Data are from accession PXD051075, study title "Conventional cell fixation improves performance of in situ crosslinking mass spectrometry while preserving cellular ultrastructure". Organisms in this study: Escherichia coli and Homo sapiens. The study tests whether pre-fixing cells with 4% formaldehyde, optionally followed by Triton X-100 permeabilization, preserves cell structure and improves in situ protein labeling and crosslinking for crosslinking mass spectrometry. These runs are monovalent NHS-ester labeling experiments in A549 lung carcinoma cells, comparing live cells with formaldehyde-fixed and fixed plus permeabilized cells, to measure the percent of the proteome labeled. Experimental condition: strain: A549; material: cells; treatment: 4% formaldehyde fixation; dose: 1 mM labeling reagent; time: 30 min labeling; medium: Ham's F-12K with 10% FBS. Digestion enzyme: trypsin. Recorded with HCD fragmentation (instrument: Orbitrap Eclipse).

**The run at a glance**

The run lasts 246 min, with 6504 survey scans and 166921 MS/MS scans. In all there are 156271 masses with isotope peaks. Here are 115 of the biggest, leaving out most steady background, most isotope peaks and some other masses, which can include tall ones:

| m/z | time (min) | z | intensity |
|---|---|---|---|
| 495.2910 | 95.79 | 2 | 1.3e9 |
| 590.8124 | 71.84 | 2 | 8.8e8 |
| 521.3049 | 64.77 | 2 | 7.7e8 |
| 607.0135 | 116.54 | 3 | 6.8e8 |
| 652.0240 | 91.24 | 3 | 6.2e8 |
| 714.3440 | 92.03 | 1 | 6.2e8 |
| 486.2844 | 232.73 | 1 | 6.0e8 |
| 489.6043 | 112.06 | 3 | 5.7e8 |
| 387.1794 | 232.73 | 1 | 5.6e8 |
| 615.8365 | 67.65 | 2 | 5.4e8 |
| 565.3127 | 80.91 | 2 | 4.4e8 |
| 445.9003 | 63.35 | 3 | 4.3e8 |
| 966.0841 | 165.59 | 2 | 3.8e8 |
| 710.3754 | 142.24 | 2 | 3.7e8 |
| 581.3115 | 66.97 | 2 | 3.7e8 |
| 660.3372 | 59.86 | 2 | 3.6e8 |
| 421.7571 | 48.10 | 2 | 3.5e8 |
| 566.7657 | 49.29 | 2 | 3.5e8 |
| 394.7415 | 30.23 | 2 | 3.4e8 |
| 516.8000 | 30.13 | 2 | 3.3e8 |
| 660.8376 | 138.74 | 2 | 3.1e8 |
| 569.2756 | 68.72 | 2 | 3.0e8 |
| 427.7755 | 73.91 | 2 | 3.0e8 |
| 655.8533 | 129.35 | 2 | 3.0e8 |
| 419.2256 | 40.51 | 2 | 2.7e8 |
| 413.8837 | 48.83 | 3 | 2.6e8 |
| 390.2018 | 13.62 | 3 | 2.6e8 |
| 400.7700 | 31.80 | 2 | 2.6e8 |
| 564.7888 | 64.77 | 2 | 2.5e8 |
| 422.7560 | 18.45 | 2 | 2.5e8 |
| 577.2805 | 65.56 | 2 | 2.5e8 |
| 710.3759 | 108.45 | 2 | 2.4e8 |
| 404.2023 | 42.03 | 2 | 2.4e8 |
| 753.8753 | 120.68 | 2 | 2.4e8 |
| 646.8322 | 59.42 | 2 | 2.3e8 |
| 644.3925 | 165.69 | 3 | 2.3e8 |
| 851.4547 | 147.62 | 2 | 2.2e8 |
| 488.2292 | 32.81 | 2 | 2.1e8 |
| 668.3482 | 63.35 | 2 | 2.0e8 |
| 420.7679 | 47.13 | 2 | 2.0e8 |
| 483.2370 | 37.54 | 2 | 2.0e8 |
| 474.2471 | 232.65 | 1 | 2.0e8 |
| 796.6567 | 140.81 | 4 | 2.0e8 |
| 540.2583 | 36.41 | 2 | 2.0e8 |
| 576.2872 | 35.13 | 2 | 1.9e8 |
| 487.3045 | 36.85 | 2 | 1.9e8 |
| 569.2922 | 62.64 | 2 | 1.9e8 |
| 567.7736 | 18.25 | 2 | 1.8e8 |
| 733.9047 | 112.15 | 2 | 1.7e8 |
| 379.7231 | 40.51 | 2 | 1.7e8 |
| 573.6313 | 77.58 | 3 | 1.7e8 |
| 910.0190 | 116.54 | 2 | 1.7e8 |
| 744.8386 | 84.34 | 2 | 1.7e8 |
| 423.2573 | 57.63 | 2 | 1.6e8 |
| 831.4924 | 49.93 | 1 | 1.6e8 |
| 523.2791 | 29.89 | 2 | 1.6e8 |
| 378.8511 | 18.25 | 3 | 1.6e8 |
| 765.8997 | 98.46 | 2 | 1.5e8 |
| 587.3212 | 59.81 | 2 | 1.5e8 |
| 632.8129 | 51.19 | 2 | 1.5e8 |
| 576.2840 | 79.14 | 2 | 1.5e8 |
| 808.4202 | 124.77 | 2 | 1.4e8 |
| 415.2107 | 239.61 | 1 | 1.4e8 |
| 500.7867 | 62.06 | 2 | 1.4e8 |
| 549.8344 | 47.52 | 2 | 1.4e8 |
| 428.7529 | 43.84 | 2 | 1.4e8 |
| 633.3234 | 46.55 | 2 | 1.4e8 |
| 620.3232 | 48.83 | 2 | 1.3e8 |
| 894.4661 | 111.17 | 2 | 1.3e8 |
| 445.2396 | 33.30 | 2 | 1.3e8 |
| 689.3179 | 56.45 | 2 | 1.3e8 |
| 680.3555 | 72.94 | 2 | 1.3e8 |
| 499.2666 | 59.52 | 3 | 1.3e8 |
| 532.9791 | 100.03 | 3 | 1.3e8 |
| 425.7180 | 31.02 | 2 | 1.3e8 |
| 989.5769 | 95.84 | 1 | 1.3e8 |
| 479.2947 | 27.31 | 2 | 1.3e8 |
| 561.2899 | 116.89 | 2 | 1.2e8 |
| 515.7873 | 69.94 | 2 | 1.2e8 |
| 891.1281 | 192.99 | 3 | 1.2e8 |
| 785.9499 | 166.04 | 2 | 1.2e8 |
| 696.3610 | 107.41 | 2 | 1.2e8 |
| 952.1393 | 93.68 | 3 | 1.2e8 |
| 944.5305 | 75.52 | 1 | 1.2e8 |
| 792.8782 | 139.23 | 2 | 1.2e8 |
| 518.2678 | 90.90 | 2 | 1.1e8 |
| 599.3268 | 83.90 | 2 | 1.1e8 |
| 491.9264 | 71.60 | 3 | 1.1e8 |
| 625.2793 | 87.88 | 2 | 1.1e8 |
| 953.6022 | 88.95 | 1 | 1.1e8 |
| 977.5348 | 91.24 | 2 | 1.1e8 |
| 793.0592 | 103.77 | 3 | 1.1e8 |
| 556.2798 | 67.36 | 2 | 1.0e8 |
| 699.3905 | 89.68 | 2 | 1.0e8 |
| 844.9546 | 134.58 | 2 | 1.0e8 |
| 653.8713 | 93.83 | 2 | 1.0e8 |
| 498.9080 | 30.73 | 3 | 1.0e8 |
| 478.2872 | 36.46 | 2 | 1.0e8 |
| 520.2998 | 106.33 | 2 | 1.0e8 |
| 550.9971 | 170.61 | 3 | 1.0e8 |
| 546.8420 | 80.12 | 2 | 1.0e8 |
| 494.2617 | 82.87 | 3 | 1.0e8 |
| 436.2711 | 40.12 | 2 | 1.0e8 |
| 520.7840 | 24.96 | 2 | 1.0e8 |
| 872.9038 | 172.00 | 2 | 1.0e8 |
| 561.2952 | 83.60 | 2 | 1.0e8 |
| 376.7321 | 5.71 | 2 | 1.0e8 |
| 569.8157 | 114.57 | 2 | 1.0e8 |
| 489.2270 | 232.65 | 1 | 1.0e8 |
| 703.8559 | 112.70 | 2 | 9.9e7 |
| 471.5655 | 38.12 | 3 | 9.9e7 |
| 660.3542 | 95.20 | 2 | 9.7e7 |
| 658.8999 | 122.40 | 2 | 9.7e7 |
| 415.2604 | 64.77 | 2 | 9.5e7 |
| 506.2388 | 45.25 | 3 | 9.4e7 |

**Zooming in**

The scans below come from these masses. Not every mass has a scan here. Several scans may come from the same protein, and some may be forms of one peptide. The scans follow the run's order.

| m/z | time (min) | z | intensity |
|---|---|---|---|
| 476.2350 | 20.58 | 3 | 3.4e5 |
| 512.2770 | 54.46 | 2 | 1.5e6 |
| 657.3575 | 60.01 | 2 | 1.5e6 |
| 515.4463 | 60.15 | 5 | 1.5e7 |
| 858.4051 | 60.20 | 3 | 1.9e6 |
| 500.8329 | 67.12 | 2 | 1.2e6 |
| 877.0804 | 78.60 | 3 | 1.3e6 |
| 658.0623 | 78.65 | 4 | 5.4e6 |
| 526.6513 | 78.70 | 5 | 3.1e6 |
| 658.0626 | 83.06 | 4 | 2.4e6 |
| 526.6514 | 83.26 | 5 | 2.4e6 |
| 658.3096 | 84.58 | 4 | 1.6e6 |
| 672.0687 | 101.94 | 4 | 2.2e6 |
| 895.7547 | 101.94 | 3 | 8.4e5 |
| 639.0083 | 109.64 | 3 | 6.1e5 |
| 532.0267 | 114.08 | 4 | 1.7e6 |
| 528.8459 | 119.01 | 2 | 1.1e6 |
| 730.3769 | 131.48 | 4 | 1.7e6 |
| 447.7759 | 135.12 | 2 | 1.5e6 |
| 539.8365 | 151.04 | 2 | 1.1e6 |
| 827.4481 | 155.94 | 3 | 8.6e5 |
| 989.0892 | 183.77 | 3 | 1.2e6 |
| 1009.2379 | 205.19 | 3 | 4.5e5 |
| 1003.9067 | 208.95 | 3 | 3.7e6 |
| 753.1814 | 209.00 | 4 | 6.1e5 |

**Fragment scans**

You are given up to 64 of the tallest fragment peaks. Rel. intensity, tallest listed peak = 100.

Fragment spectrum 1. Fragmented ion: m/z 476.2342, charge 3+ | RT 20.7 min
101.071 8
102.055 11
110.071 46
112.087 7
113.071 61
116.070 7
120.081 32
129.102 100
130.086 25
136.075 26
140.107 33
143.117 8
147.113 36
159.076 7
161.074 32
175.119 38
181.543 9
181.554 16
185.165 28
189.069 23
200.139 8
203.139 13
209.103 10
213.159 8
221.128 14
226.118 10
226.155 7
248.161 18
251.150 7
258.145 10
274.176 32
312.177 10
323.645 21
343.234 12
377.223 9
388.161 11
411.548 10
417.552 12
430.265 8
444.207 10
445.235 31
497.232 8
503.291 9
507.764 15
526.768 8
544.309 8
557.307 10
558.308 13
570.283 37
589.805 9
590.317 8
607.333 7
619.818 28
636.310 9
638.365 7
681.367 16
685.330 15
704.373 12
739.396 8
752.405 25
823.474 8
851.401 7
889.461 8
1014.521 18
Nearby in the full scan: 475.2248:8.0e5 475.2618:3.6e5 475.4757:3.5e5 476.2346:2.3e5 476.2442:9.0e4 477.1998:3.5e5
Labelled peaks: 147.113 [y1 +K], 343.234 [y3 +PV], 430.265 [y4 +S], 544.309 [y5 +N], 681.367 [y6 +H], 752.405 [y7 +A], 889.461 [y8 +H], 445.235 [y8^2], 526.768 [y9^2 +Y], 570.283 [y10^2 +S], 619.818 [y11^2 +V], 189.069 [b2 +GM], 129.102 [y1-H2O], 130.086 [y1-NH3], 161.074 [a2], 388.161 [int SYH], 110.071 [imm(H)], 136.075 [imm(Y)]
Top candidate: GMVSYHAHNSPVK
ID confidence: 99%
From: Rho guanine nucleotide exchange factor 10 (ARHGEF10, O15013)

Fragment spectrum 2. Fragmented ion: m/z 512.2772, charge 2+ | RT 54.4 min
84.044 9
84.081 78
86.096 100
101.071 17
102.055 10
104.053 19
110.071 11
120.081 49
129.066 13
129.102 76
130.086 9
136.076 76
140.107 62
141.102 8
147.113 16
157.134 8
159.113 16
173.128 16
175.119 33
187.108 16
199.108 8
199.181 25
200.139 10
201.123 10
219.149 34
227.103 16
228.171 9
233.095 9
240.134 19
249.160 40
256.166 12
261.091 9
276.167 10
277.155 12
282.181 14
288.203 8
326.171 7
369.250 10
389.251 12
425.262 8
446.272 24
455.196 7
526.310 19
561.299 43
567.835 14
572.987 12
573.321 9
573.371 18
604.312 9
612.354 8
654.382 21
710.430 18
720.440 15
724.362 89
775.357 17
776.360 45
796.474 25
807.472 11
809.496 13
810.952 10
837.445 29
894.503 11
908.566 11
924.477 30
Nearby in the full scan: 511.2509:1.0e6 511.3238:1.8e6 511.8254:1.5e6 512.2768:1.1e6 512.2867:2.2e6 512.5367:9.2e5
Labelled peaks: 175.119 [y1 +R], 446.272 [y3 +SK(+56.03)], 561.299 [y4 +D], 724.362 [y5 +Y], 837.445 [y6 +I], 924.477 [y7 +S], 187.108 [b2 +VS], 282.181 [b3-H2O], 159.113 [a2], 86.096 [imm(L/I)], 136.076 [imm(Y)]
Top candidate: VSIYDSK(+56.03)R
ID confidence: 90%
From: Double-stranded RNA-specific adenosine deaminase (ADAR, P55265)

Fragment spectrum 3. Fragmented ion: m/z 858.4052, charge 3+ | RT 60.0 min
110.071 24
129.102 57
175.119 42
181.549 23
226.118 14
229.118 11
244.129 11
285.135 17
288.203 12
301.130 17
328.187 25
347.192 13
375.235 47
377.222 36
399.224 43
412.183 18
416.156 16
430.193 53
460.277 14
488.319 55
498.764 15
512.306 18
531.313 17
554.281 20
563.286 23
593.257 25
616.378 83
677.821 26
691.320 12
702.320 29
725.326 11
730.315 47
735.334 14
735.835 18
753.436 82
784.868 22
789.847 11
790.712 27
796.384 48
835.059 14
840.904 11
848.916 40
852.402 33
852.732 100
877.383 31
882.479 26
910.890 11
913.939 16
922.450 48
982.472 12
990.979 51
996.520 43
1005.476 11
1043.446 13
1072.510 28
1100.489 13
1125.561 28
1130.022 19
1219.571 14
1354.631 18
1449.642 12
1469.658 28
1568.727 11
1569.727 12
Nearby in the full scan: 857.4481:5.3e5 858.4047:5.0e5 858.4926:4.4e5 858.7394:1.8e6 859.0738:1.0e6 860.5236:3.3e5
Labelled peaks: 175.119 [y1 +R], 288.203 [y2 +L], 375.235 [y3 +S], 488.319 [y4 +L], 616.378 [y5 +Q], 753.436 [y6 +H], 377.222 [y6^2], 882.479 [y7 +E], 996.520 [y8 +N], 498.764 [y8^2], 1125.561 [y9 +E], 563.286 [y9^2], 1354.631 [y11 +ND], 677.821 [y11^2], 1469.658 [y12 +D], 735.334 [y12^2], 1568.727 [y13 +V], 784.868 [y13^2], 848.916 [y14^2 +K], 922.450 [y15^2 +F], 990.979 [y16^2 +H], 1072.510 [y17^2 +Y], 1130.022 [y18^2 +D], 796.384 [y19^3 +K], 430.193 [b4], 593.257 [b5 +Y], 730.315 [b6 +H], 877.383 [b7 +F], 1005.476 [b8 +K], 1219.571 [b10 +VD], 910.890 [b15^2], 1043.446 [b17^2 +HQ], 554.281 [y9-H2O^2], 913.939 [y15-NH3^2], 982.472 [y16-NH3^2], 412.183 [b4-H2O], 702.320 [a6], 852.402 [parent-H2O^3], 852.732 [parent-NH3^3], 244.129 [int DK], 285.135 [int HF], 301.130 [int YH], 416.156 [int DYH], 110.071 [imm(H)], 735.835 [y12^2 isotope], 1569.727 [y13 isotope]
Top candidate: ADKDYHFKVDNDENEHQLSLR
ID confidence: 99%
From: Nucleophosmin (NPM1, P06748)

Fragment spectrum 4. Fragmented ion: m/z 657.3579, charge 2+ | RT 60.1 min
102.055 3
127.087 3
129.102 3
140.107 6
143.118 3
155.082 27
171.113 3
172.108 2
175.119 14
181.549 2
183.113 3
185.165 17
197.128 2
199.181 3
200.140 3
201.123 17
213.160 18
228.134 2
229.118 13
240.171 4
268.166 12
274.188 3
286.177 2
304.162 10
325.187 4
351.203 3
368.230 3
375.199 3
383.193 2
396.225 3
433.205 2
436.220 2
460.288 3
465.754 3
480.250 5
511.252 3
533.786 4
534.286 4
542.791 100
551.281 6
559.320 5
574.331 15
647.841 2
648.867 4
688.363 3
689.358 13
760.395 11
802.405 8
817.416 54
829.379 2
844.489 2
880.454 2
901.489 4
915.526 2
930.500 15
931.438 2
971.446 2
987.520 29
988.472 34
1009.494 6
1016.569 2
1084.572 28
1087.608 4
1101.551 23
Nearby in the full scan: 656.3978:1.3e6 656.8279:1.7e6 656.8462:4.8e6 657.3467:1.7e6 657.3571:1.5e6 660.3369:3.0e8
Labelled peaks: 175.119 [y1 +R], 304.162 [y2 +E], 375.199 [y3 +A], 559.320 [y4 +K(+56.03)], 688.363 [y5 +E], 802.405 [y6 +N], 988.472 [y8 +GE], 1101.551 [y9 +I], 551.281 [y9^2], 213.160 [b2 +VL], 971.446 [y8-NH3], 185.165 [a2], 102.055 [imm(E)]
Top candidate: VLIGENEK(+56.03)AER
ID confidence: 90%
From: Double-stranded RNA-specific adenosine deaminase (ADAR, P55265)

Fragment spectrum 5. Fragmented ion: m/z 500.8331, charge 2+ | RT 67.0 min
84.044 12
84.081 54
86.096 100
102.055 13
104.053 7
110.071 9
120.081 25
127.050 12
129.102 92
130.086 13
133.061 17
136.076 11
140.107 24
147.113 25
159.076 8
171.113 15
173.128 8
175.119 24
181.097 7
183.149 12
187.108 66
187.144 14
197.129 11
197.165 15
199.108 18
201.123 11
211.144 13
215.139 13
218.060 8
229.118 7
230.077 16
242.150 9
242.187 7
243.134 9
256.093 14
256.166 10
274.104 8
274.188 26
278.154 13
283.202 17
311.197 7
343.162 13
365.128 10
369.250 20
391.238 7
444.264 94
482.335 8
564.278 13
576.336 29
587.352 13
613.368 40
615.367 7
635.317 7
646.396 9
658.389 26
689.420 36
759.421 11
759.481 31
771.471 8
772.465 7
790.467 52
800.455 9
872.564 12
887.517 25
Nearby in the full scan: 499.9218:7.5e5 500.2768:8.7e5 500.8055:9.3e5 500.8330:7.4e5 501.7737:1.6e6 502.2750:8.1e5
Labelled peaks: 147.113 [y1 +K], 278.154 [y2 +M], 391.238 [y3 +I], 646.396 [y6 +AAI], 759.481 [y7 +L], 872.564 [y8 +I], 242.187 [b2 +KI], 129.102 [y1-H2O], 130.086 [y1-NH3], 84.081 [imm(K-NH3)], 86.096 [imm(L/I)], 104.053 [imm(M)]
Top candidate: KILAAIIMK
ID confidence: 99%
From: Double-stranded RNA-specific adenosine deaminase (ADAR, P55265)
Further peaks fit a co-eluting peptide: IPTISTQLK/2 at m/z 500.81, with 211.144 [b2], 576.336 [y5], 689.420 [y6], 790.467 [y7], 887.517 [y8]

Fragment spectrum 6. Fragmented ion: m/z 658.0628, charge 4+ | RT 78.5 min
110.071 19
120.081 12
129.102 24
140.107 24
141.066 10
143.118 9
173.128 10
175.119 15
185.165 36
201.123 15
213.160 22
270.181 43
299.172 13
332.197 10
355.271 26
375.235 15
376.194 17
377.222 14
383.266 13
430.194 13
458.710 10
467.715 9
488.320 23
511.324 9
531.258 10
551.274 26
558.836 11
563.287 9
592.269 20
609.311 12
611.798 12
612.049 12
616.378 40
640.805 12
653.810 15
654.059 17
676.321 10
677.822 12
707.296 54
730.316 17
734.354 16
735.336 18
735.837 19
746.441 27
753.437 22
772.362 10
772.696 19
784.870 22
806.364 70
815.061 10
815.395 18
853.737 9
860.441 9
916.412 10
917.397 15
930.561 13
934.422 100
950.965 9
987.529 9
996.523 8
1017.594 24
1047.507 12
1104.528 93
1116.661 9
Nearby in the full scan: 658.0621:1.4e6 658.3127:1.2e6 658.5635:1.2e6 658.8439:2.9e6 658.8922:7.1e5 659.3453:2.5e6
Relative to scan 3, the neutral mass is about 56.03 Da heavier. Shared peaks include scan 3's y5, y6, y6^2, y8, y9^2, y11^2, y12^2 and y13^2. Moved by the same mass, divided by the ion's charge: that scan's y19^3 to 815.061.
Labelled peaks: 175.119 [y1 +R], 375.235 [y3 +SL], 488.320 [y4 +L], 616.378 [y5 +Q], 753.437 [y6 +H], 377.222 [y6^2], 996.523 [y8 +NE], 563.287 [y9^2 +E], 677.822 [y11^2 +ND], 735.336 [y12^2 +D], 784.870 [y13^2 +V], 772.362 [y18^3], 815.061 [y19^3 +K], 430.194 [b4], 730.316 [b6 +YH], 531.258 [b8^2 +FK(+56.03)], 611.798 [y10-H2O^2], 653.810 [parent-NH3^4], 110.071 [imm(H)], 120.081 [imm(F)], 654.059 [parent-NH3^4 isotope], 735.837 [y12^2 isotope], 772.696 [y18^3 isotope], 815.395 [y19^3 isotope]
Top candidate: ADKDYHFK(+56.03)VDNDENEHQLSLR
ID confidence: 85%
From: Nucleophosmin (NPM1, P06748)

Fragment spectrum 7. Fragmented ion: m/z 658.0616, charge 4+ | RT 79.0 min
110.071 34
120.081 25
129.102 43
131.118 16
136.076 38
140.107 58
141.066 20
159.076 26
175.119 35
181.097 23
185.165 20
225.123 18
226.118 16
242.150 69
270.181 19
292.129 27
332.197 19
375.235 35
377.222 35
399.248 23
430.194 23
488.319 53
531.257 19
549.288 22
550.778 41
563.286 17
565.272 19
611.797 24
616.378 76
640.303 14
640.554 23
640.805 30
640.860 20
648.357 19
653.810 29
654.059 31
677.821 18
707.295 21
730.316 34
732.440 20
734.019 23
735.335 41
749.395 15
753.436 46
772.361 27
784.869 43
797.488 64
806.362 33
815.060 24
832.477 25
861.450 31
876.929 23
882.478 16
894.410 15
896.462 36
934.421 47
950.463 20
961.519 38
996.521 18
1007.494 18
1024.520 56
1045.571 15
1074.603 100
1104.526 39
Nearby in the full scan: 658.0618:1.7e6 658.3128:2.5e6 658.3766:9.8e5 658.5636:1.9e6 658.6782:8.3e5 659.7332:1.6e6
The same precursor as scan 6. Shared peaks include that scan's y6^2, y8, y9^2, y11^2, y12^2, y13^2, y18^3 and y19^3.
Labelled peaks: 175.119 [y1 +R], 375.235 [y3 +SL], 488.319 [y4 +L], 616.378 [y5 +Q], 753.436 [y6 +H], 377.222 [y6^2], 882.478 [y7 +E], 996.521 [y8 +N], 563.286 [y9^2 +E], 677.821 [y11^2 +ND], 735.335 [y12^2 +D], 784.869 [y13^2 +V], 876.929 [y14^2 +K(+56.03)], 950.463 [y15^2 +F], 734.019 [y17^3 +YH], 772.361 [y18^3 +D], 815.060 [y19^3 +K], 640.303 [y20^4 +D], 430.194 [b4], 730.316 [b6 +YH], 531.257 [b8^2 +FK(+56.03)], 611.797 [y10-H2O^2], 159.076 [a2], 653.810 [parent-NH3^4], 242.150 [int QL], 332.197 [int FK(+56.03)], 110.071 [imm(H)], 120.081 [imm(F)], 136.076 [imm(Y)], 640.554 [y20^4 isotope], 640.805 [y20^4 2nd isotope], 654.059 [parent-NH3^4 isotope]
Top candidate: ADKDYHFK(+56.03)VDNDENEHQLSLR
ID confidence: 90%
From: Nucleophosmin (NPM1, P06748)

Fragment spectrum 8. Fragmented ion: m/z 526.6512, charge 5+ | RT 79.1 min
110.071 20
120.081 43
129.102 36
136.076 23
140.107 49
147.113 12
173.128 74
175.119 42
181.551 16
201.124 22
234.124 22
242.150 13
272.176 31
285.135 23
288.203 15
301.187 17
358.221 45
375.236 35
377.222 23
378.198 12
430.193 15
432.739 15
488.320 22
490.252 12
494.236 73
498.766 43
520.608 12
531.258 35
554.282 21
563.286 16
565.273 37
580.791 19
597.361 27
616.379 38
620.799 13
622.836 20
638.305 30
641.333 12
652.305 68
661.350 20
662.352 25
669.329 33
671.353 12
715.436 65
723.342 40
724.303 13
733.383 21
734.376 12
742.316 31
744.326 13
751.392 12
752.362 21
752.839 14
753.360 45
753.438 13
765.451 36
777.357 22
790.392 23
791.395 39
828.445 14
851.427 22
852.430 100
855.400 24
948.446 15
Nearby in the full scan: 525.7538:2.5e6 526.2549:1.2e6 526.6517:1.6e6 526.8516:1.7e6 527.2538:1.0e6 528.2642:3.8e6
Same neutral mass as scan 7, in a different charge state and at about the same time. Recurring here: scan 7's b8^2, y1, y3, y4, y5, y6, y6^2 and y9^2.
Labelled peaks: 175.119 [y1 +R], 288.203 [y2 +L], 375.236 [y3 +S], 488.320 [y4 +L], 616.379 [y5 +Q], 753.438 [y6 +H], 377.222 [y6^2], 498.766 [y8^2 +NE], 563.286 [y9^2 +E], 620.799 [y10^2 +D], 430.193 [b4], 531.258 [b8^2], 580.791 [b9^2 +V], 638.305 [b10^2 +D], 752.839 [b12^2 +ND], 432.739 [y7-H2O^2], 490.252 [y8-NH3^2], 554.282 [y9-H2O^2], 744.326 [b12-NH3^2], 110.071 [imm(H)], 120.081 [imm(F)], 136.076 [imm(Y)]
Top candidate: ADKDYHFK(+56.03)VDNDENEHQLSLR
ID confidence: 75%
Other contenders: ADK(+56.03)DYHFKVDNDENEHQLSLR - 10%
These differ only in where the modification sits.
From: Nucleophosmin (NPM1, P06748)

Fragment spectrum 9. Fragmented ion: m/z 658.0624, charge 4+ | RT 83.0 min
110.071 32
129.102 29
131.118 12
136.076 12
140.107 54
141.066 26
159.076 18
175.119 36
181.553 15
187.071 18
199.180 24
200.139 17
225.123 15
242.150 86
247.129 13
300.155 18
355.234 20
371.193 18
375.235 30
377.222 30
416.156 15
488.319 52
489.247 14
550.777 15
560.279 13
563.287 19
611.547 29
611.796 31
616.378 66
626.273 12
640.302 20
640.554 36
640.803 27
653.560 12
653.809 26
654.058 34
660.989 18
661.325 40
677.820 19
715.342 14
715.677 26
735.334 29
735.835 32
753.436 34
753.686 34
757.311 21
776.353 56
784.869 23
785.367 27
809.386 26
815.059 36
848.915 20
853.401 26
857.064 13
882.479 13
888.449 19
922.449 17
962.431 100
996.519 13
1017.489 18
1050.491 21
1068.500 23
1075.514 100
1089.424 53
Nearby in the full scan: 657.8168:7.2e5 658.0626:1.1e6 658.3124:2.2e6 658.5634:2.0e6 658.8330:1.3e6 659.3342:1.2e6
Same precursor as scan 6, but 5 min later. A modification may sit on another residue here, which would move the fragments between the two sites. Shared peaks include that scan's y6, y6^2, y8, y9^2, y11^2, y12^2, y13^2 and y19^3.
Labelled peaks: 175.119 [y1 +R], 375.235 [y3 +SL], 488.319 [y4 +L], 616.378 [y5 +Q], 753.436 [y6 +H], 377.222 [y6^2], 882.479 [y7 +E], 996.519 [y8 +N], 563.287 [y9^2 +E], 677.820 [y11^2 +ND], 735.334 [y12^2 +D], 784.869 [y13^2 +V], 848.915 [y14^2 +K], 922.449 [y15^2 +F], 660.989 [y16^3 +H], 715.342 [y17^3 +Y], 753.686 [y18^3 +D], 815.059 [y19^3 +K(+56.03)], 611.547 [y19^4], 853.401 [y20^3 +D], 640.302 [y20^4], 187.071 [b2 +AD], 371.193 [b3 +K(+56.03)], 626.273 [b15^3], 611.796 [y10-H2O^2], 776.353 [y13-NH3^2], 159.076 [a2], 653.560 [parent-H2O^4], 653.809 [parent-NH3^4], 242.150 [int QL], 300.155 [int DK(+56.03)], 416.156 [int DYH], 110.071 [imm(H)], 136.076 [imm(Y)], 640.554 [y20^4 isotope], 640.803 [y20^4 2nd isotope], 654.058 [parent-NH3^4 isotope], 661.325 [y16^3 isotope], 715.677 [y17^3 isotope], 735.835 [y12^2 isotope], 785.367 [y13^2 isotope]
Top candidate: ADK(+56.03)DYHFKVDNDENEHQLSLR
ID confidence: 90%
From: Nucleophosmin (NPM1, P06748)

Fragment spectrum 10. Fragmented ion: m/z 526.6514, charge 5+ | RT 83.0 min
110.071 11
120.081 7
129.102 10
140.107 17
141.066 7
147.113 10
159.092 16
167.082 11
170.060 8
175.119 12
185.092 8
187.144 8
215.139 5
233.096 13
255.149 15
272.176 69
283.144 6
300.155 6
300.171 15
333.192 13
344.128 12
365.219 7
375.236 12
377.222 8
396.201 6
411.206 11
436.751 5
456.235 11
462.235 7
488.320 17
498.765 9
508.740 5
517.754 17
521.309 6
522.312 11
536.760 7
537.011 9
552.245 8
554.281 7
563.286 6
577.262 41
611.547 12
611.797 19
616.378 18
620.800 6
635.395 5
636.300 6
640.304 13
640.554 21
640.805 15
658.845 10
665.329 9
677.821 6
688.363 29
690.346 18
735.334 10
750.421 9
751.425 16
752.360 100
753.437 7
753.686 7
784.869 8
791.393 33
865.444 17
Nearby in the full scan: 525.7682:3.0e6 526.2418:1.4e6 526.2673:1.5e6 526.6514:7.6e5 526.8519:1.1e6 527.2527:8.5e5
The same neutral mass as scan 9, in a different charge state and at about the same time. Shared peaks include that scan's y5, y6, y6^2, y9^2, y11^2, y12^2, y13^2 and y18^3.
Labelled peaks: 175.119 [y1 +R], 375.236 [y3 +SL], 488.320 [y4 +L], 616.378 [y5 +Q], 753.437 [y6 +H], 377.222 [y6^2], 498.765 [y8^2 +NE], 563.286 [y9^2 +E], 620.800 [y10^2 +D], 677.821 [y11^2 +N], 735.334 [y12^2 +D], 784.869 [y13^2 +V], 753.686 [y18^3], 554.281 [y9-H2O^2], 611.797 [y10-H2O^2], 110.071 [imm(H)], 120.081 [imm(F)]
Top candidate: ADK(+56.03)DYHFKVDNDENEHQLSLR
ID confidence: 55%
Other contenders: ADKDYHFK(+56.03)VDNDENEHQLSLR - 25%
These differ only in where the modification sits.
From: Nucleophosmin (NPM1, P06748), if the peptide is right

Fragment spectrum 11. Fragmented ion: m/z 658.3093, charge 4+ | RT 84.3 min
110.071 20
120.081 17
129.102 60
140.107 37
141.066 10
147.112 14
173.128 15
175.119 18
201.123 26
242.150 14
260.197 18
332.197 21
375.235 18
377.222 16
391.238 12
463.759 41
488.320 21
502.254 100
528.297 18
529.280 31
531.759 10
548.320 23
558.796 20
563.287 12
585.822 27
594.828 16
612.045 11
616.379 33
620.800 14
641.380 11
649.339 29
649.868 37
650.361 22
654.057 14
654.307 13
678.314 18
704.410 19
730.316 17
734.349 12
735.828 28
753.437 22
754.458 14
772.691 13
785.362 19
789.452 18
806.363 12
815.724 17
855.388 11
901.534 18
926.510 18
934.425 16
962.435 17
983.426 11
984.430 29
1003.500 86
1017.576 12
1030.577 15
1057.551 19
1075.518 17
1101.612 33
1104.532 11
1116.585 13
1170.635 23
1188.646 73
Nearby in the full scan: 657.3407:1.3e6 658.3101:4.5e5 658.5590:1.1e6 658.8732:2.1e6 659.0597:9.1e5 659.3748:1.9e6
Relative to scan 3, the neutral mass is about 57.01 Da heavier. Shared peaks include scan 3's b6, y1, y3, y4, y5, y6, y6^2 and y9^2.
Labelled peaks: 175.119 [y1 +R], 375.235 [y3 +SL], 488.320 [y4 +L], 616.379 [y5 +Q], 753.437 [y6 +H], 377.222 [y6^2], 563.287 [y9^2 +ENE], 620.800 [y10^2 +D], 734.349 [y17^3], 772.691 [y18^3 +D], 730.316 [b6], 531.759 [b8^2 +FK(+57.02)], 654.057 [parent-NH3^4], 110.071 [imm(H)], 120.081 [imm(F)], 654.307 [parent-NH3^4 isotope]
Top candidate: ADKDYHFK(+57.02)VDNDENEHQLSLR
ID confidence: 55%
Other contenders: ADK(+57.02)DYHFKVDNDENEHQLSLR - 5%
These differ only in where the modification sits.
From: Nucleophosmin (NPM1, P06748), if the peptide is right

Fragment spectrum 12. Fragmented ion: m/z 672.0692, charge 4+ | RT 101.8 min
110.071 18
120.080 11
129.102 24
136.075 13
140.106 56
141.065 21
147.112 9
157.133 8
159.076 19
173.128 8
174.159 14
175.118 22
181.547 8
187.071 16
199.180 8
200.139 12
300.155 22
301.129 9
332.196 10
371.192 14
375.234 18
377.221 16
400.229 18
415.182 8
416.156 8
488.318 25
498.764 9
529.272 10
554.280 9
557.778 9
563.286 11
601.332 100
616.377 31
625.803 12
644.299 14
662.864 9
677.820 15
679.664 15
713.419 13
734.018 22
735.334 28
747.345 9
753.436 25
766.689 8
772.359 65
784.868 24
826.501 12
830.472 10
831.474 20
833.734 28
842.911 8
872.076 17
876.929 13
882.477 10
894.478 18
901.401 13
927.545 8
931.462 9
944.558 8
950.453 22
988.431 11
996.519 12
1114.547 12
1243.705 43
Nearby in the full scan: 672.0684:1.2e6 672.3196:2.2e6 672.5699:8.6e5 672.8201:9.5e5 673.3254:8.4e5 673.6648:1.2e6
Relative to scan 6, the neutral mass is about 56.03 Da heavier. Shared peaks include that scan's y6, y6^2, y8, y9^2, y11^2, y12^2, y13^2 and y18^3. Shifted by that mass, divided by the ion's charge: that scan's y19^3 to 833.734.
Labelled peaks: 175.118 [y1 +R], 375.234 [y3 +SL], 488.318 [y4 +L], 616.377 [y5 +Q], 753.436 [y6 +H], 377.221 [y6^2], 882.477 [y7 +E], 996.519 [y8 +N], 498.764 [y8^2], 563.286 [y9^2 +E], 677.820 [y11^2 +ND], 735.334 [y12^2 +D], 784.868 [y13^2 +V], 876.929 [y14^2 +K(+56.03)], 950.453 [y15^2 +F], 679.664 [y16^3 +H], 734.018 [y17^3 +Y], 772.359 [y18^3 +D], 833.734 [y19^3 +K(+56.03)], 872.076 [y20^3 +D], 187.071 [b2 +AD], 371.192 [b3 +K(+56.03)], 554.280 [y9-H2O^2], 159.076 [a2], 300.155 [int DK(+56.03)], 301.129 [int YH], 332.196 [int FK(+56.03)], 415.182 [int DK(+56.03)D], 416.156 [int DYH], 110.071 [imm(H)], 120.080 [imm(F)], 136.075 [imm(Y)]
Top candidate: ADK(+56.03)DYHFK(+56.03)VDNDENEHQLSLR
ID confidence: 90%
From: Nucleophosmin (NPM1, P06748)

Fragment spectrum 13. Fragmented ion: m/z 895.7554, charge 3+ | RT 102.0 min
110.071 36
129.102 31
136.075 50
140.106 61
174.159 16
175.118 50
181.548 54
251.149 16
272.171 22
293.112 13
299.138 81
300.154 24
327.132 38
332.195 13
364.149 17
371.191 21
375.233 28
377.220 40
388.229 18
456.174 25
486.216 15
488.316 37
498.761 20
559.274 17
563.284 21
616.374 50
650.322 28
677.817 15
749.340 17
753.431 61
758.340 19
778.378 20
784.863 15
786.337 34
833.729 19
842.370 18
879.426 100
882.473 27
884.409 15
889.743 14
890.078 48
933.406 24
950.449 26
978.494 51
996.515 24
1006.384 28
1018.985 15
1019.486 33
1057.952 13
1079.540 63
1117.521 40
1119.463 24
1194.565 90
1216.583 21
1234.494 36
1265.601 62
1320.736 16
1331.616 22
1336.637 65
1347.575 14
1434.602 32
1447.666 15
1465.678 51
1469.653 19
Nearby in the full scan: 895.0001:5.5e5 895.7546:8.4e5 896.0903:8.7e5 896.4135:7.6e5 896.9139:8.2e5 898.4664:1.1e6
The same neutral mass as scan 12, in a different charge state and at about the same time. Recurring here: scan 12's y7, y8, y8^2, y9^2, y11^2, y13^2, y15^2 and y19^3.
Labelled peaks: 175.118 [y1 +R], 375.233 [y3 +SL], 488.316 [y4 +L], 616.374 [y5 +Q], 753.431 [y6 +H], 377.220 [y6^2], 882.473 [y7 +E], 996.515 [y8 +N], 498.761 [y8^2], 563.284 [y9^2 +E], 677.817 [y11^2 +ND], 1469.653 [y12 +D], 784.863 [y13^2 +V], 950.449 [y15^2 +FK(+56.03)], 1018.985 [y16^2 +H], 833.729 [y19^3 +K(+56.03)DY], 371.191 [b3 +ADK(+56.03)], 486.216 [b4 +D], 786.337 [b6 +YH], 933.406 [b7 +F], 1117.521 [b8 +K(+56.03)], 1216.583 [b9 +V], 1331.616 [b10 +D], 758.340 [a6], 889.743 [parent-H2O^3], 890.078 [parent-NH3^3], 300.154 [int DK(+56.03)], 332.195 [int FK(+56.03)], 110.071 [imm(H)], 136.075 [imm(Y)], 1019.486 [y16^2 isotope]
Top candidate: ADK(+56.03)DYHFK(+56.03)VDNDENEHQLSLR
ID confidence: 90%
From: Nucleophosmin (NPM1, P06748)

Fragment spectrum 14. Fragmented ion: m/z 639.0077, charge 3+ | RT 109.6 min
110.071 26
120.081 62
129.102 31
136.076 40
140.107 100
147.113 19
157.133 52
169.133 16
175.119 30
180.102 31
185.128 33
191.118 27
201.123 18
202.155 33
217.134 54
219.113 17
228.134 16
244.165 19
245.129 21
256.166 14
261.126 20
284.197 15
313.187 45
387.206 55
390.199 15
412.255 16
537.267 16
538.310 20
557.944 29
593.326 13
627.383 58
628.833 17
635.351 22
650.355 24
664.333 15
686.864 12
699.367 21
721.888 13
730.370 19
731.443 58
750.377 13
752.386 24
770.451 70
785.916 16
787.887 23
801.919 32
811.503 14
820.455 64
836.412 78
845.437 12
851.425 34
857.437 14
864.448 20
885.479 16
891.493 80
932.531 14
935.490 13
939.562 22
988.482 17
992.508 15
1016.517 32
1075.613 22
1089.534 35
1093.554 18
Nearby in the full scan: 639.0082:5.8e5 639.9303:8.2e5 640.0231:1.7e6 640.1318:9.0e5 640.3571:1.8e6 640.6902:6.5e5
Labelled peaks: 175.119 [y1 +R], 635.351 [y5], 750.377 [y6 +D], 851.425 [y7 +T], 988.482 [y8 +H], 1089.534 [y9 +T], 686.864 [y12^2 +GLI], 752.386 [y13^2 +M], 801.919 [y14^2 +V], 313.187 [b2 +K(+56.03)Q], 412.255 [b3 +V], 857.437 [y15-NH3^2], 157.133 [a1], 284.197 [int GLI], 110.071 [imm(H)], 136.076 [imm(Y)]
Top candidate: K(+56.03)QVMGLITHTDSPYIR
ID confidence: 90%
From: Pre-mRNA-splicing factor 38B (PRPF38B, Q5VTL8)

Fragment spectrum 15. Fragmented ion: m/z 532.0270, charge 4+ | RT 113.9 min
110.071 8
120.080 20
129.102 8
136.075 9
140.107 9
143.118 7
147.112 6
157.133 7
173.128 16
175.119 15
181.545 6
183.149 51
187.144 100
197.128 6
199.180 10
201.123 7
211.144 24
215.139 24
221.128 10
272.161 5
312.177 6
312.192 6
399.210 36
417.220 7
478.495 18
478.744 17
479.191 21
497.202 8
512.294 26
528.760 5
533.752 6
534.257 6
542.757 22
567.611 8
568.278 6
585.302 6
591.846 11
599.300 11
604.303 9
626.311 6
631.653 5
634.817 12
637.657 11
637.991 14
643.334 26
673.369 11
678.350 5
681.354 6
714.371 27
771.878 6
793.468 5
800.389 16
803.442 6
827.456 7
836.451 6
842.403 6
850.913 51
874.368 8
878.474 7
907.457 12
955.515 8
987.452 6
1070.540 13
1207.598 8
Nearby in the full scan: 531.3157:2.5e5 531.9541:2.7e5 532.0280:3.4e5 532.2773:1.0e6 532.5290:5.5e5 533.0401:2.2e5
Labelled peaks: 175.119 [y1 +R], 312.177 [y2 +H], 399.210 [y3 +S], 512.294 [y4 +L], 643.334 [y5 +M], 714.371 [y6 +A], 827.456 [y7 +I], 955.515 [y8 +Q], 1070.540 [y9 +D], 1207.598 [y10 +H], 604.303 [y10^2], 771.878 [y13^2 +STF], 800.389 [y14^2 +G], 850.913 [y15^2 +T], 567.611 [y15^3], 637.657 [y17^3 +PL], 478.495 [y17^4], 215.139 [b2 +TL], 312.192 [b3 +P], 907.457 [b17^2], 626.311 [y5-NH3], 842.403 [y15-NH3^2], 197.128 [b2-H2O], 187.144 [a2], 173.128 [int LS-CO], 183.149 [int LP-CO], 201.123 [int LS], 211.144 [int LP], 272.161 [int LTG], 110.071 [imm(H)], 120.080 [imm(F)], 478.744 [y17^4 isotope], 637.991 [y17^3 isotope]
Top candidate: TLPLTGSTFHDQIAMLSHR
ID confidence: 99%
From: Double-stranded RNA-specific adenosine deaminase (ADAR, P55265)

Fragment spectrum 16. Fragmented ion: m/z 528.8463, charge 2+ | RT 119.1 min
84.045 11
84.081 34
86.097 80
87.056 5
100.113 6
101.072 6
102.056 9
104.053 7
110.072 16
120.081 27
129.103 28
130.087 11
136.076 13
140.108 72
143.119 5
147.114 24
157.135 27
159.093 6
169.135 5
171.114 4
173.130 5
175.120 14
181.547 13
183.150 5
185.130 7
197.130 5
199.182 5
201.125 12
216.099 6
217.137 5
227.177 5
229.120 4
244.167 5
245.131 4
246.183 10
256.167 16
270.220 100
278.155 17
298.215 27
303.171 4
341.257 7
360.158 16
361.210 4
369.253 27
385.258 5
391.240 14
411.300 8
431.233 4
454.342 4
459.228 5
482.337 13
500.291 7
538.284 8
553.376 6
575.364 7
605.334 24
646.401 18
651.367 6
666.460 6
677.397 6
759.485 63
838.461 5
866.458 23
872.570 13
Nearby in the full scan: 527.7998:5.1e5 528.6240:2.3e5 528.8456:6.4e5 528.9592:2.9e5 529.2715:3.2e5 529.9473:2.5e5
Relative to scan 5, this peptide measures about 56.03 Da heavier. Recurring here: that scan's y1, y2, y3, y6, y7 and y8. Shifted by that mass: that scan's b2 to 298.215.
Labelled peaks: 147.114 [y1 +K], 278.155 [y2 +M], 391.240 [y3 +I], 575.364 [y5 +AI], 646.401 [y6 +A], 759.485 [y7 +L], 872.570 [y8 +I], 298.215 [b2 +K(+56.03)I], 411.300 [b3 +L], 482.337 [b4 +A], 553.376 [b5 +A], 666.460 [b6 +I], 129.103 [y1-H2O], 130.087 [y1-NH3], 157.135 [a1], 270.220 [a2], 454.342 [a4], 185.130 [int LA], 199.182 [int IL-CO], 227.177 [int IL], 256.167 [int LAA], 369.253 [int ILAA], 84.081 [imm(K-NH3)], 86.097 [imm(L/I)], 104.053 [imm(M)]
Top candidate: K(+56.03)ILAAIIMK
ID confidence: 80%
Other contenders: (+56.03)-KILAAIIMK - 10%
These differ only in where the modification sits.
From: Double-stranded RNA-specific adenosine deaminase (ADAR, P55265)

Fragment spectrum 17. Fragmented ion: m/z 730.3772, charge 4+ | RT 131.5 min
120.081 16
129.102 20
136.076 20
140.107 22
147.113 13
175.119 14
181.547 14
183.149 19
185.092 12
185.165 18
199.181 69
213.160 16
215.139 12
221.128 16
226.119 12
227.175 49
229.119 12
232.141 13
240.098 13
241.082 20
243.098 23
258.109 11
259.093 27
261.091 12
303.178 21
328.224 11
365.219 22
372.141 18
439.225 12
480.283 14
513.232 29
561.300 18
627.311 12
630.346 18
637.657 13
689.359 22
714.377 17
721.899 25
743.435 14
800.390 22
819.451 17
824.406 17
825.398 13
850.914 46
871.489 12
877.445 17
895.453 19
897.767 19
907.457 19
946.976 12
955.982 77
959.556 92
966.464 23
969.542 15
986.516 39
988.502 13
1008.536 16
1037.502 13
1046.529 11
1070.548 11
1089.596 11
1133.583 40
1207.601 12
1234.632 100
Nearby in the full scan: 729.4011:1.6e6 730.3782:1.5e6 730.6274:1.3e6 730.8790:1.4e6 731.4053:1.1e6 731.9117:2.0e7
Labelled peaks: 175.119 [y1 +R], 714.377 [y6], 1070.548 [y9 +DQI], 1207.601 [y10 +H], 800.390 [y14^2], 850.914 [y15^2 +T], 907.457 [y16^2 +L], 955.982 [y17^2 +P], 637.657 [y17^3], 185.092 [b2 +SP], 513.232 [b5 +EAQ], 895.453 [b8 +PK(+56.03)T], 1008.536 [b9 +L], 1046.529 [b19^2], 946.976 [y17-H2O^2], 877.445 [b8-H2O], 439.225 [b8-H2O^2], 120.081 [imm(F)]
Top candidate: SPEAQPK(+56.03)TLPLTGSTFHDQIAMLSHR
ID confidence: 30%
From: Double-stranded RNA-specific adenosine deaminase (ADAR, P55265), if the peptide is right

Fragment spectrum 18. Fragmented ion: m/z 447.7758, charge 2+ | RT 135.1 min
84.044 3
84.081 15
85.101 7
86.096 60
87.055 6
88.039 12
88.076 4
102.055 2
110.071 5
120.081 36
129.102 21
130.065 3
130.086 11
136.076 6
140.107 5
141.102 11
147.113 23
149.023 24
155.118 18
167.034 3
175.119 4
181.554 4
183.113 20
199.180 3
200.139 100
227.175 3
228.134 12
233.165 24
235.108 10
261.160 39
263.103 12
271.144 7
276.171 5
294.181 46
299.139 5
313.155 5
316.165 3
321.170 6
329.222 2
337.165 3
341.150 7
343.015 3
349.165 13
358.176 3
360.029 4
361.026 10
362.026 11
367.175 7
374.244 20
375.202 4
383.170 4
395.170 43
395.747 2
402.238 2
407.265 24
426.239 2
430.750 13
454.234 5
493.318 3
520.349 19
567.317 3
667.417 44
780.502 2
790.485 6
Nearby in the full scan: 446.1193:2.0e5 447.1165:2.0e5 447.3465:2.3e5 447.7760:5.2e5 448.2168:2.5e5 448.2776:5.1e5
Labelled peaks: 147.113 [y1 +K], 294.181 [y2 +F], 407.265 [y3 +L], 520.349 [y4 +L], 667.417 [y5 +F], 780.502 [y6 +I], 228.134 [b2 +NI], 375.202 [b3 +F], 129.102 [y1-H2O], 130.086 [y1-NH3], 276.171 [y2-H2O], 358.176 [b3-NH3], 87.055 [a1], 200.139 [a2], 199.180 [int LL-CO], 227.175 [int LL], 233.165 [int IF-CO], 261.160 [int IF], 374.244 [int IFL], 84.081 [imm(K-NH3)], 86.096 [imm(L/I)], 120.081 [imm(F)]
Top candidate: NIFLLFK
ID confidence: 99%
From: Double-stranded RNA-specific adenosine deaminase (ADAR, P55265)

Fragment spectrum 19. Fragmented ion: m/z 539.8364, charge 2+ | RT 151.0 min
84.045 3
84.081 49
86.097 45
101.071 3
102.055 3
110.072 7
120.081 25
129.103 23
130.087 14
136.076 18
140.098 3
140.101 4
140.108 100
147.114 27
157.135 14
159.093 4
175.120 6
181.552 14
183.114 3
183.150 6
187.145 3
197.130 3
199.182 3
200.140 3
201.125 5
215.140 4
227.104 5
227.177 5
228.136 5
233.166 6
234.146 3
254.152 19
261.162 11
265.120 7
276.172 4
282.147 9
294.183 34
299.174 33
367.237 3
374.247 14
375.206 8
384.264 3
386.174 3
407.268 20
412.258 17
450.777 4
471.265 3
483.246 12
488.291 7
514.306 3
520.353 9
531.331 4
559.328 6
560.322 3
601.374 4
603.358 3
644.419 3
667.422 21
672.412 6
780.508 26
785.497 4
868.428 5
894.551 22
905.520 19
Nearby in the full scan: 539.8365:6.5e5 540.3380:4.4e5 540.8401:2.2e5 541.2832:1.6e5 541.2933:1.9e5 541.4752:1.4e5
Against scan 18, this peptide measures about 184.12 Da heavier. The peaks in common include that scan's y1, y2, y3, y4, y5 and y6. Moved by the same mass: that scan's b2 to 412.258 (b3 here), b3 to 559.328 (b4 here).
Labelled peaks: 147.114 [y1 +K], 294.183 [y2 +F], 407.268 [y3 +L], 520.353 [y4 +L], 667.422 [y5 +F], 780.508 [y6 +I], 894.551 [y7 +N], 299.174 [b2 +K(+56.03)N], 412.258 [b3 +I], 559.328 [b4 +F], 672.412 [b5 +L], 785.497 [b6 +L], 129.103 [y1-H2O], 130.087 [y1-NH3], 276.172 [y2-H2O], 282.147 [b2-NH3], 157.135 [a1], 384.264 [a3], 644.419 [a5], 531.331 [parent-NH3^2], 199.182 [int LL-CO], 200.140 [int NI-CO], 227.177 [int LL], 228.136 [int NI], 233.166 [int IF-CO], 261.162 [int IF], 374.247 [int IFL], 375.206 [int NIF], 488.291 [int NIFL], 84.081 [imm(K-NH3)], 86.097 [imm(L/I)], 120.081 [imm(F)]
Top candidate: K(+56.03)NIFLLFK
ID confidence: 85%
From: Double-stranded RNA-specific adenosine deaminase (ADAR, P55265)

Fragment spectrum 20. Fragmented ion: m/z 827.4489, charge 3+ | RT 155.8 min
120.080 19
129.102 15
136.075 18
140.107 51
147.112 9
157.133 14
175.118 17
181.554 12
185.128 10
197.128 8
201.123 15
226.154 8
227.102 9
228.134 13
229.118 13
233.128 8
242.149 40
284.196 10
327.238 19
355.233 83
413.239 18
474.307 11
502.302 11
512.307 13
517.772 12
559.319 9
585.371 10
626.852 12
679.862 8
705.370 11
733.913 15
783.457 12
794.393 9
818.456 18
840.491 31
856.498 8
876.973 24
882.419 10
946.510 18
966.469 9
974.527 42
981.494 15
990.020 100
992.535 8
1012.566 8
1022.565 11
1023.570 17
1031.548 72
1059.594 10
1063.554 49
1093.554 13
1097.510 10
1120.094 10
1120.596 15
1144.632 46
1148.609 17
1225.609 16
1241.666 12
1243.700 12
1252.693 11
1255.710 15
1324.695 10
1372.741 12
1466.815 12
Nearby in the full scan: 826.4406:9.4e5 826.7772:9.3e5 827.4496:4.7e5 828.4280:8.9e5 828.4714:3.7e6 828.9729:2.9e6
Labelled peaks: 175.118 [y1 +R], 705.370 [y6], 818.456 [y7 +I], 946.510 [y8 +Q], 1059.594 [y9 +I], 1255.710 [y11 +PV], 876.973 [y15^2], 990.020 [y17^2 +PE], 1063.554 [y18^2 +F], 1120.094 [y19^2 +I], 1148.609 [y20^2 +G], 242.149 [b2 +K(+56.03)G], 355.233 [b3 +I], 502.302 [b4 +F], 1225.609 [b10], 157.133 [a1], 327.238 [a3], 474.307 [a4], 197.128 [int PV], 201.123 [int SL], 227.102 [int PE], 284.196 [int LGL], 120.080 [imm(F)], 1120.596 [y19^2 isotope]
Top candidate: K(+56.03)GIFPEPERDPVIQIC(+57.02)SLGLR
ID confidence: 85%
From: DNA polymerase delta catalytic subunit (POLD1, P28340)

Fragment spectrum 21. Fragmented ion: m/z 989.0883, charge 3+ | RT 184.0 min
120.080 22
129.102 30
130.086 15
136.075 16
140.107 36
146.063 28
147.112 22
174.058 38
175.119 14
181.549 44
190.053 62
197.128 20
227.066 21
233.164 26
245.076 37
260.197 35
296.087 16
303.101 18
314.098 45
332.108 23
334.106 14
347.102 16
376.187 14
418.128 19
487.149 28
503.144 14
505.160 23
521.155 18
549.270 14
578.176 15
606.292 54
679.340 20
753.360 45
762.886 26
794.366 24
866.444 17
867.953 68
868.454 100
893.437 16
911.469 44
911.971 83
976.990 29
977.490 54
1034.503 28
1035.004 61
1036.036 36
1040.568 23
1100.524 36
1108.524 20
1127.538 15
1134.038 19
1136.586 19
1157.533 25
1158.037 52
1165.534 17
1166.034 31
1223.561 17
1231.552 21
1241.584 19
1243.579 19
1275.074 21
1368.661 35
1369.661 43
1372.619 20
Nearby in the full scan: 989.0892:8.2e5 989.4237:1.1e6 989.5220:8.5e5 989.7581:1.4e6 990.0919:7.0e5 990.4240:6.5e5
Labelled peaks: 147.112 [y1 +K], 260.197 [y2 +L], 549.270 [y4 +C(+57.02)E], 606.292 [y5 +G], 753.360 [y6 +F], 866.444 [y7 +L], 1368.661 [y11], 762.886 [y12^2 +R], 867.953 [y14^2 +PL], 911.469 [y15^2 +S], 976.990 [y16^2 +M], 1034.503 [y17^2 +D], 1165.534 [y19^2 +DM(+15.99)], 174.058 [b1 +(+42.01)-M], 303.101 [b2 +E], 418.128 [b3 +D], 505.160 [b4 +S], 129.102 [y1-H2O], 130.086 [y1-NH3], 487.149 [b4-H2O], 146.063 [a1], 314.098 [int EDS-H2O], 332.108 [int EDS], 334.106 [int DSM], 347.102 [int GC(+57.02)E], 120.080 [imm(F)], 136.075 [imm(Y)], 868.454 [y14^2 isotope], 911.971 [y15^2 isotope], 977.490 [y16^2 isotope], 1035.004 [y17^2 isotope], 1166.034 [y19^2 isotope], 1369.661 [y11 isotope]
Top candidate: (+42.01)-MEDSMDM(+15.99)DMSPLRPQNYLFGC(+57.02)ELK
ID confidence: 70%
Other contenders: (+42.01)-MEDSM(+15.99)DMDMSPLRPQNYLFGC(+57.02)ELK - 30%
These differ only in where the modification sits.
From: Nucleophosmin (NPM1, P06748)

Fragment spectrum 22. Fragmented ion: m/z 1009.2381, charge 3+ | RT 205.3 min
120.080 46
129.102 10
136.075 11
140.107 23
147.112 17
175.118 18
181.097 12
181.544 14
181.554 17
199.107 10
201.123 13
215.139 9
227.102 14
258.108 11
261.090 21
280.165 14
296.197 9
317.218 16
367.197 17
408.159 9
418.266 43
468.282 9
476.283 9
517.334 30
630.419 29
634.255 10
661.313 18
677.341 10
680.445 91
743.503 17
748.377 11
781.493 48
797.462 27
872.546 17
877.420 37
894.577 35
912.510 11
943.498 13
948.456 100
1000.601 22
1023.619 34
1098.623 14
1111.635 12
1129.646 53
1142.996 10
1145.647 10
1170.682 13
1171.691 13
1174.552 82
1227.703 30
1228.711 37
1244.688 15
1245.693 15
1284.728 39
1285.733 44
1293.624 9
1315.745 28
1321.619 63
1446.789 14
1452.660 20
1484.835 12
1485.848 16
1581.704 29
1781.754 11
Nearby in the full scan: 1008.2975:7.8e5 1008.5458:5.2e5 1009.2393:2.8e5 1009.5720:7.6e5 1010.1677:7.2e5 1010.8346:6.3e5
Labelled peaks: 175.118 [y1 +R], 680.445 [y6], 781.493 [y7 +T], 894.577 [y8 +I], 1023.619 [y9 +E], 1170.682 [y10 +F], 1227.703 [y11 +G], 1284.728 [y12 +G], 1484.835 [y14 +SL], 201.123 [b2 +VT], 1244.688 [b11], 296.197 [b3-H2O], 468.282 [b5-H2O], 912.510 [b8-H2O], 1098.623 [b10-H2O], 120.080 [imm(F)], 1171.691 [y10 isotope], 1228.711 [y11 isotope], 1245.693 [b11 isotope], 1285.733 [y12 isotope], 1485.848 [y14 isotope]
Top candidate: VTLATLK(+56.03)M(+15.99)SVQPTVSLGGFEITPPVVLR
ID confidence: 35%
From: Nucleophosmin (NPM1, P06748), if the peptide is right

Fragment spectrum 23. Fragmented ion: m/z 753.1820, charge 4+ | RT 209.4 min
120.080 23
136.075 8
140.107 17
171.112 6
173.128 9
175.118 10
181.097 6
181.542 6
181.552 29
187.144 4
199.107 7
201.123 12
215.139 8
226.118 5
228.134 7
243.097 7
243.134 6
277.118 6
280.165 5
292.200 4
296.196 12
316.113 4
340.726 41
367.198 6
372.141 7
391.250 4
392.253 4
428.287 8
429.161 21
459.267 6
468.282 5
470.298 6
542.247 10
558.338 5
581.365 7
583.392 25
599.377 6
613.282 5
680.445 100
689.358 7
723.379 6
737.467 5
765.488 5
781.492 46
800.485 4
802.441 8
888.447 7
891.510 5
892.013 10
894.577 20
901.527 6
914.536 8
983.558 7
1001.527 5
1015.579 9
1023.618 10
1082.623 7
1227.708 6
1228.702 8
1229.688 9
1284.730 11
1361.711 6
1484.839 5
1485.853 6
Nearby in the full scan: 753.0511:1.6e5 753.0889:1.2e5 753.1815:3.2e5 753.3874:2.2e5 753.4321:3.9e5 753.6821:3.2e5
Labelled peaks: 175.118 [y1 +R], 583.392 [y5], 292.200 [y5^2], 680.445 [y6 +P], 340.726 [y6^2], 781.492 [y7 +T], 391.250 [y7^2], 894.577 [y8 +I], 1023.618 [y9 +E], 1227.708 [y11 +GF], 1284.730 [y12 +G], 1484.839 [y14 +SL], 891.510 [y17^2 +PTV], 201.123 [b2 +VT], 599.377 [b6], 392.253 [b7^2 +K(+56.03)], 914.536 [b8 +M], 1228.702 [b11 +SVQ], 892.013 [b17^2], 296.196 [b3-H2O], 468.282 [b5-H2O], 581.365 [b6-H2O], 765.488 [b7-H2O], 983.558 [b9-H2O], 1082.623 [b10-H2O], 173.128 [a2], 171.112 [int LG], 181.097 [int PT-H2O], 187.144 [int TL-CO], 199.107 [int PT], 215.139 [int TL], 226.118 [int QP], 228.134 [int VQ], 243.134 [int EI], 277.118 [int FE], 470.298 [int ATLK(+56.03)], 120.080 [imm(F)], 1485.853 [y14 isotope]
Top candidate: VTLATLK(+56.03)MSVQPTVSLGGFEITPPVVLR
ID confidence: 90%
From: Nucleophosmin (NPM1, P06748)

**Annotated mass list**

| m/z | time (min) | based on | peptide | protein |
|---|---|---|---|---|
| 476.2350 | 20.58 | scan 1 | GMVSYHAHNSPVK | ARHGEF10 |
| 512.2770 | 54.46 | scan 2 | VSIYDSK(+56.03)R | ADAR |
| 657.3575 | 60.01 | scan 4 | VLIGENEK(+56.03)AER | ADAR |
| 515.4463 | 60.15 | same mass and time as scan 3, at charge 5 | ADKDYHFKVDNDENEHQLSLR | NPM1 |
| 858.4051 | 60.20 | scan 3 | ADKDYHFKVDNDENEHQLSLR | NPM1 |
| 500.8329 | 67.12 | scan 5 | KILAAIIMK | ADAR |
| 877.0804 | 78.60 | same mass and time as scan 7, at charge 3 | ADKDYHFK(+56.03)VDNDENEHQLSLR | NPM1 |
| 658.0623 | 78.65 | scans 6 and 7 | ADKDYHFK(+56.03)VDNDENEHQLSLR | NPM1 |
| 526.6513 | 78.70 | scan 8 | ADKDYHFK(+56.03)VDNDENEHQLSLR (site uncertain) | NPM1 |
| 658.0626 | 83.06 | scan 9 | ADK(+56.03)DYHFKVDNDENEHQLSLR | NPM1 |
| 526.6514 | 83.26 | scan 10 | ADK(+56.03)DYHFKVDNDENEHQLSLR (uncertain) | NPM1, if the peptide is right |
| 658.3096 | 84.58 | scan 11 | ADKDYHFK(+57.02)VDNDENEHQLSLR (uncertain) | NPM1, if the peptide is right |
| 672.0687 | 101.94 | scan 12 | ADK(+56.03)DYHFK(+56.03)VDNDENEHQLSLR | NPM1 |
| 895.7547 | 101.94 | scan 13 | ADK(+56.03)DYHFK(+56.03)VDNDENEHQLSLR | NPM1 |
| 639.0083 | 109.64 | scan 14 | K(+56.03)QVMGLITHTDSPYIR | PRPF38B |
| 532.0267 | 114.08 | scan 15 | TLPLTGSTFHDQIAMLSHR | ADAR |
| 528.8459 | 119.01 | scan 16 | K(+56.03)ILAAIIMK (site uncertain) | ADAR |
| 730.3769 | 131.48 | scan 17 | SPEAQPK(+56.03)TLPLTGSTFHDQIAMLSHR (only a guess) | ADAR, if the peptide is right |
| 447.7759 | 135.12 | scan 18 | NIFLLFK | ADAR |
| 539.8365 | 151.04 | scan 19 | K(+56.03)NIFLLFK | ADAR |
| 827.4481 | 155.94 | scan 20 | K(+56.03)GIFPEPERDPVIQIC(+57.02)SLGLR | POLD1 |
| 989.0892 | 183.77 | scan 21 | (+42.01)-MEDSMDM(+15.99)DMSPLRPQNYLFGC(+57.02)ELK (site uncertain) | NPM1 |
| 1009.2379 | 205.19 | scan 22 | VTLATLK(+56.03)M(+15.99)SVQPTVSLGGFEITPPVVLR (only a guess) | NPM1, if the peptide is right |
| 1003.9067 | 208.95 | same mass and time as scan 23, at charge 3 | VTLATLK(+56.03)MSVQPTVSLGGFEITPPVVLR | NPM1 |
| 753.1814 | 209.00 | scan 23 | VTLATLK(+56.03)MSVQPTVSLGGFEITPPVVLR | NPM1 |

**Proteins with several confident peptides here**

- Scans 2, 4, 5, 15, 16, 18 and 19: 6 peptides of Double-stranded RNA-specific adenosine deaminase (ADAR, P55265). These scans cover residues 791-801, 832-850, 867-875, 1109-1116 and 1159-1166 of its 1226 residues. Scan 17 may belong here too.
- Scans 3, 6, 7, 8, 9, 12, 13, 21 and 23: 3 peptides of Nucleophosmin (NPM1, P06748). These scans cover residues 1-45 and 74-101 of its 294 residues. Scans 10, 11 and 22 may belong here too.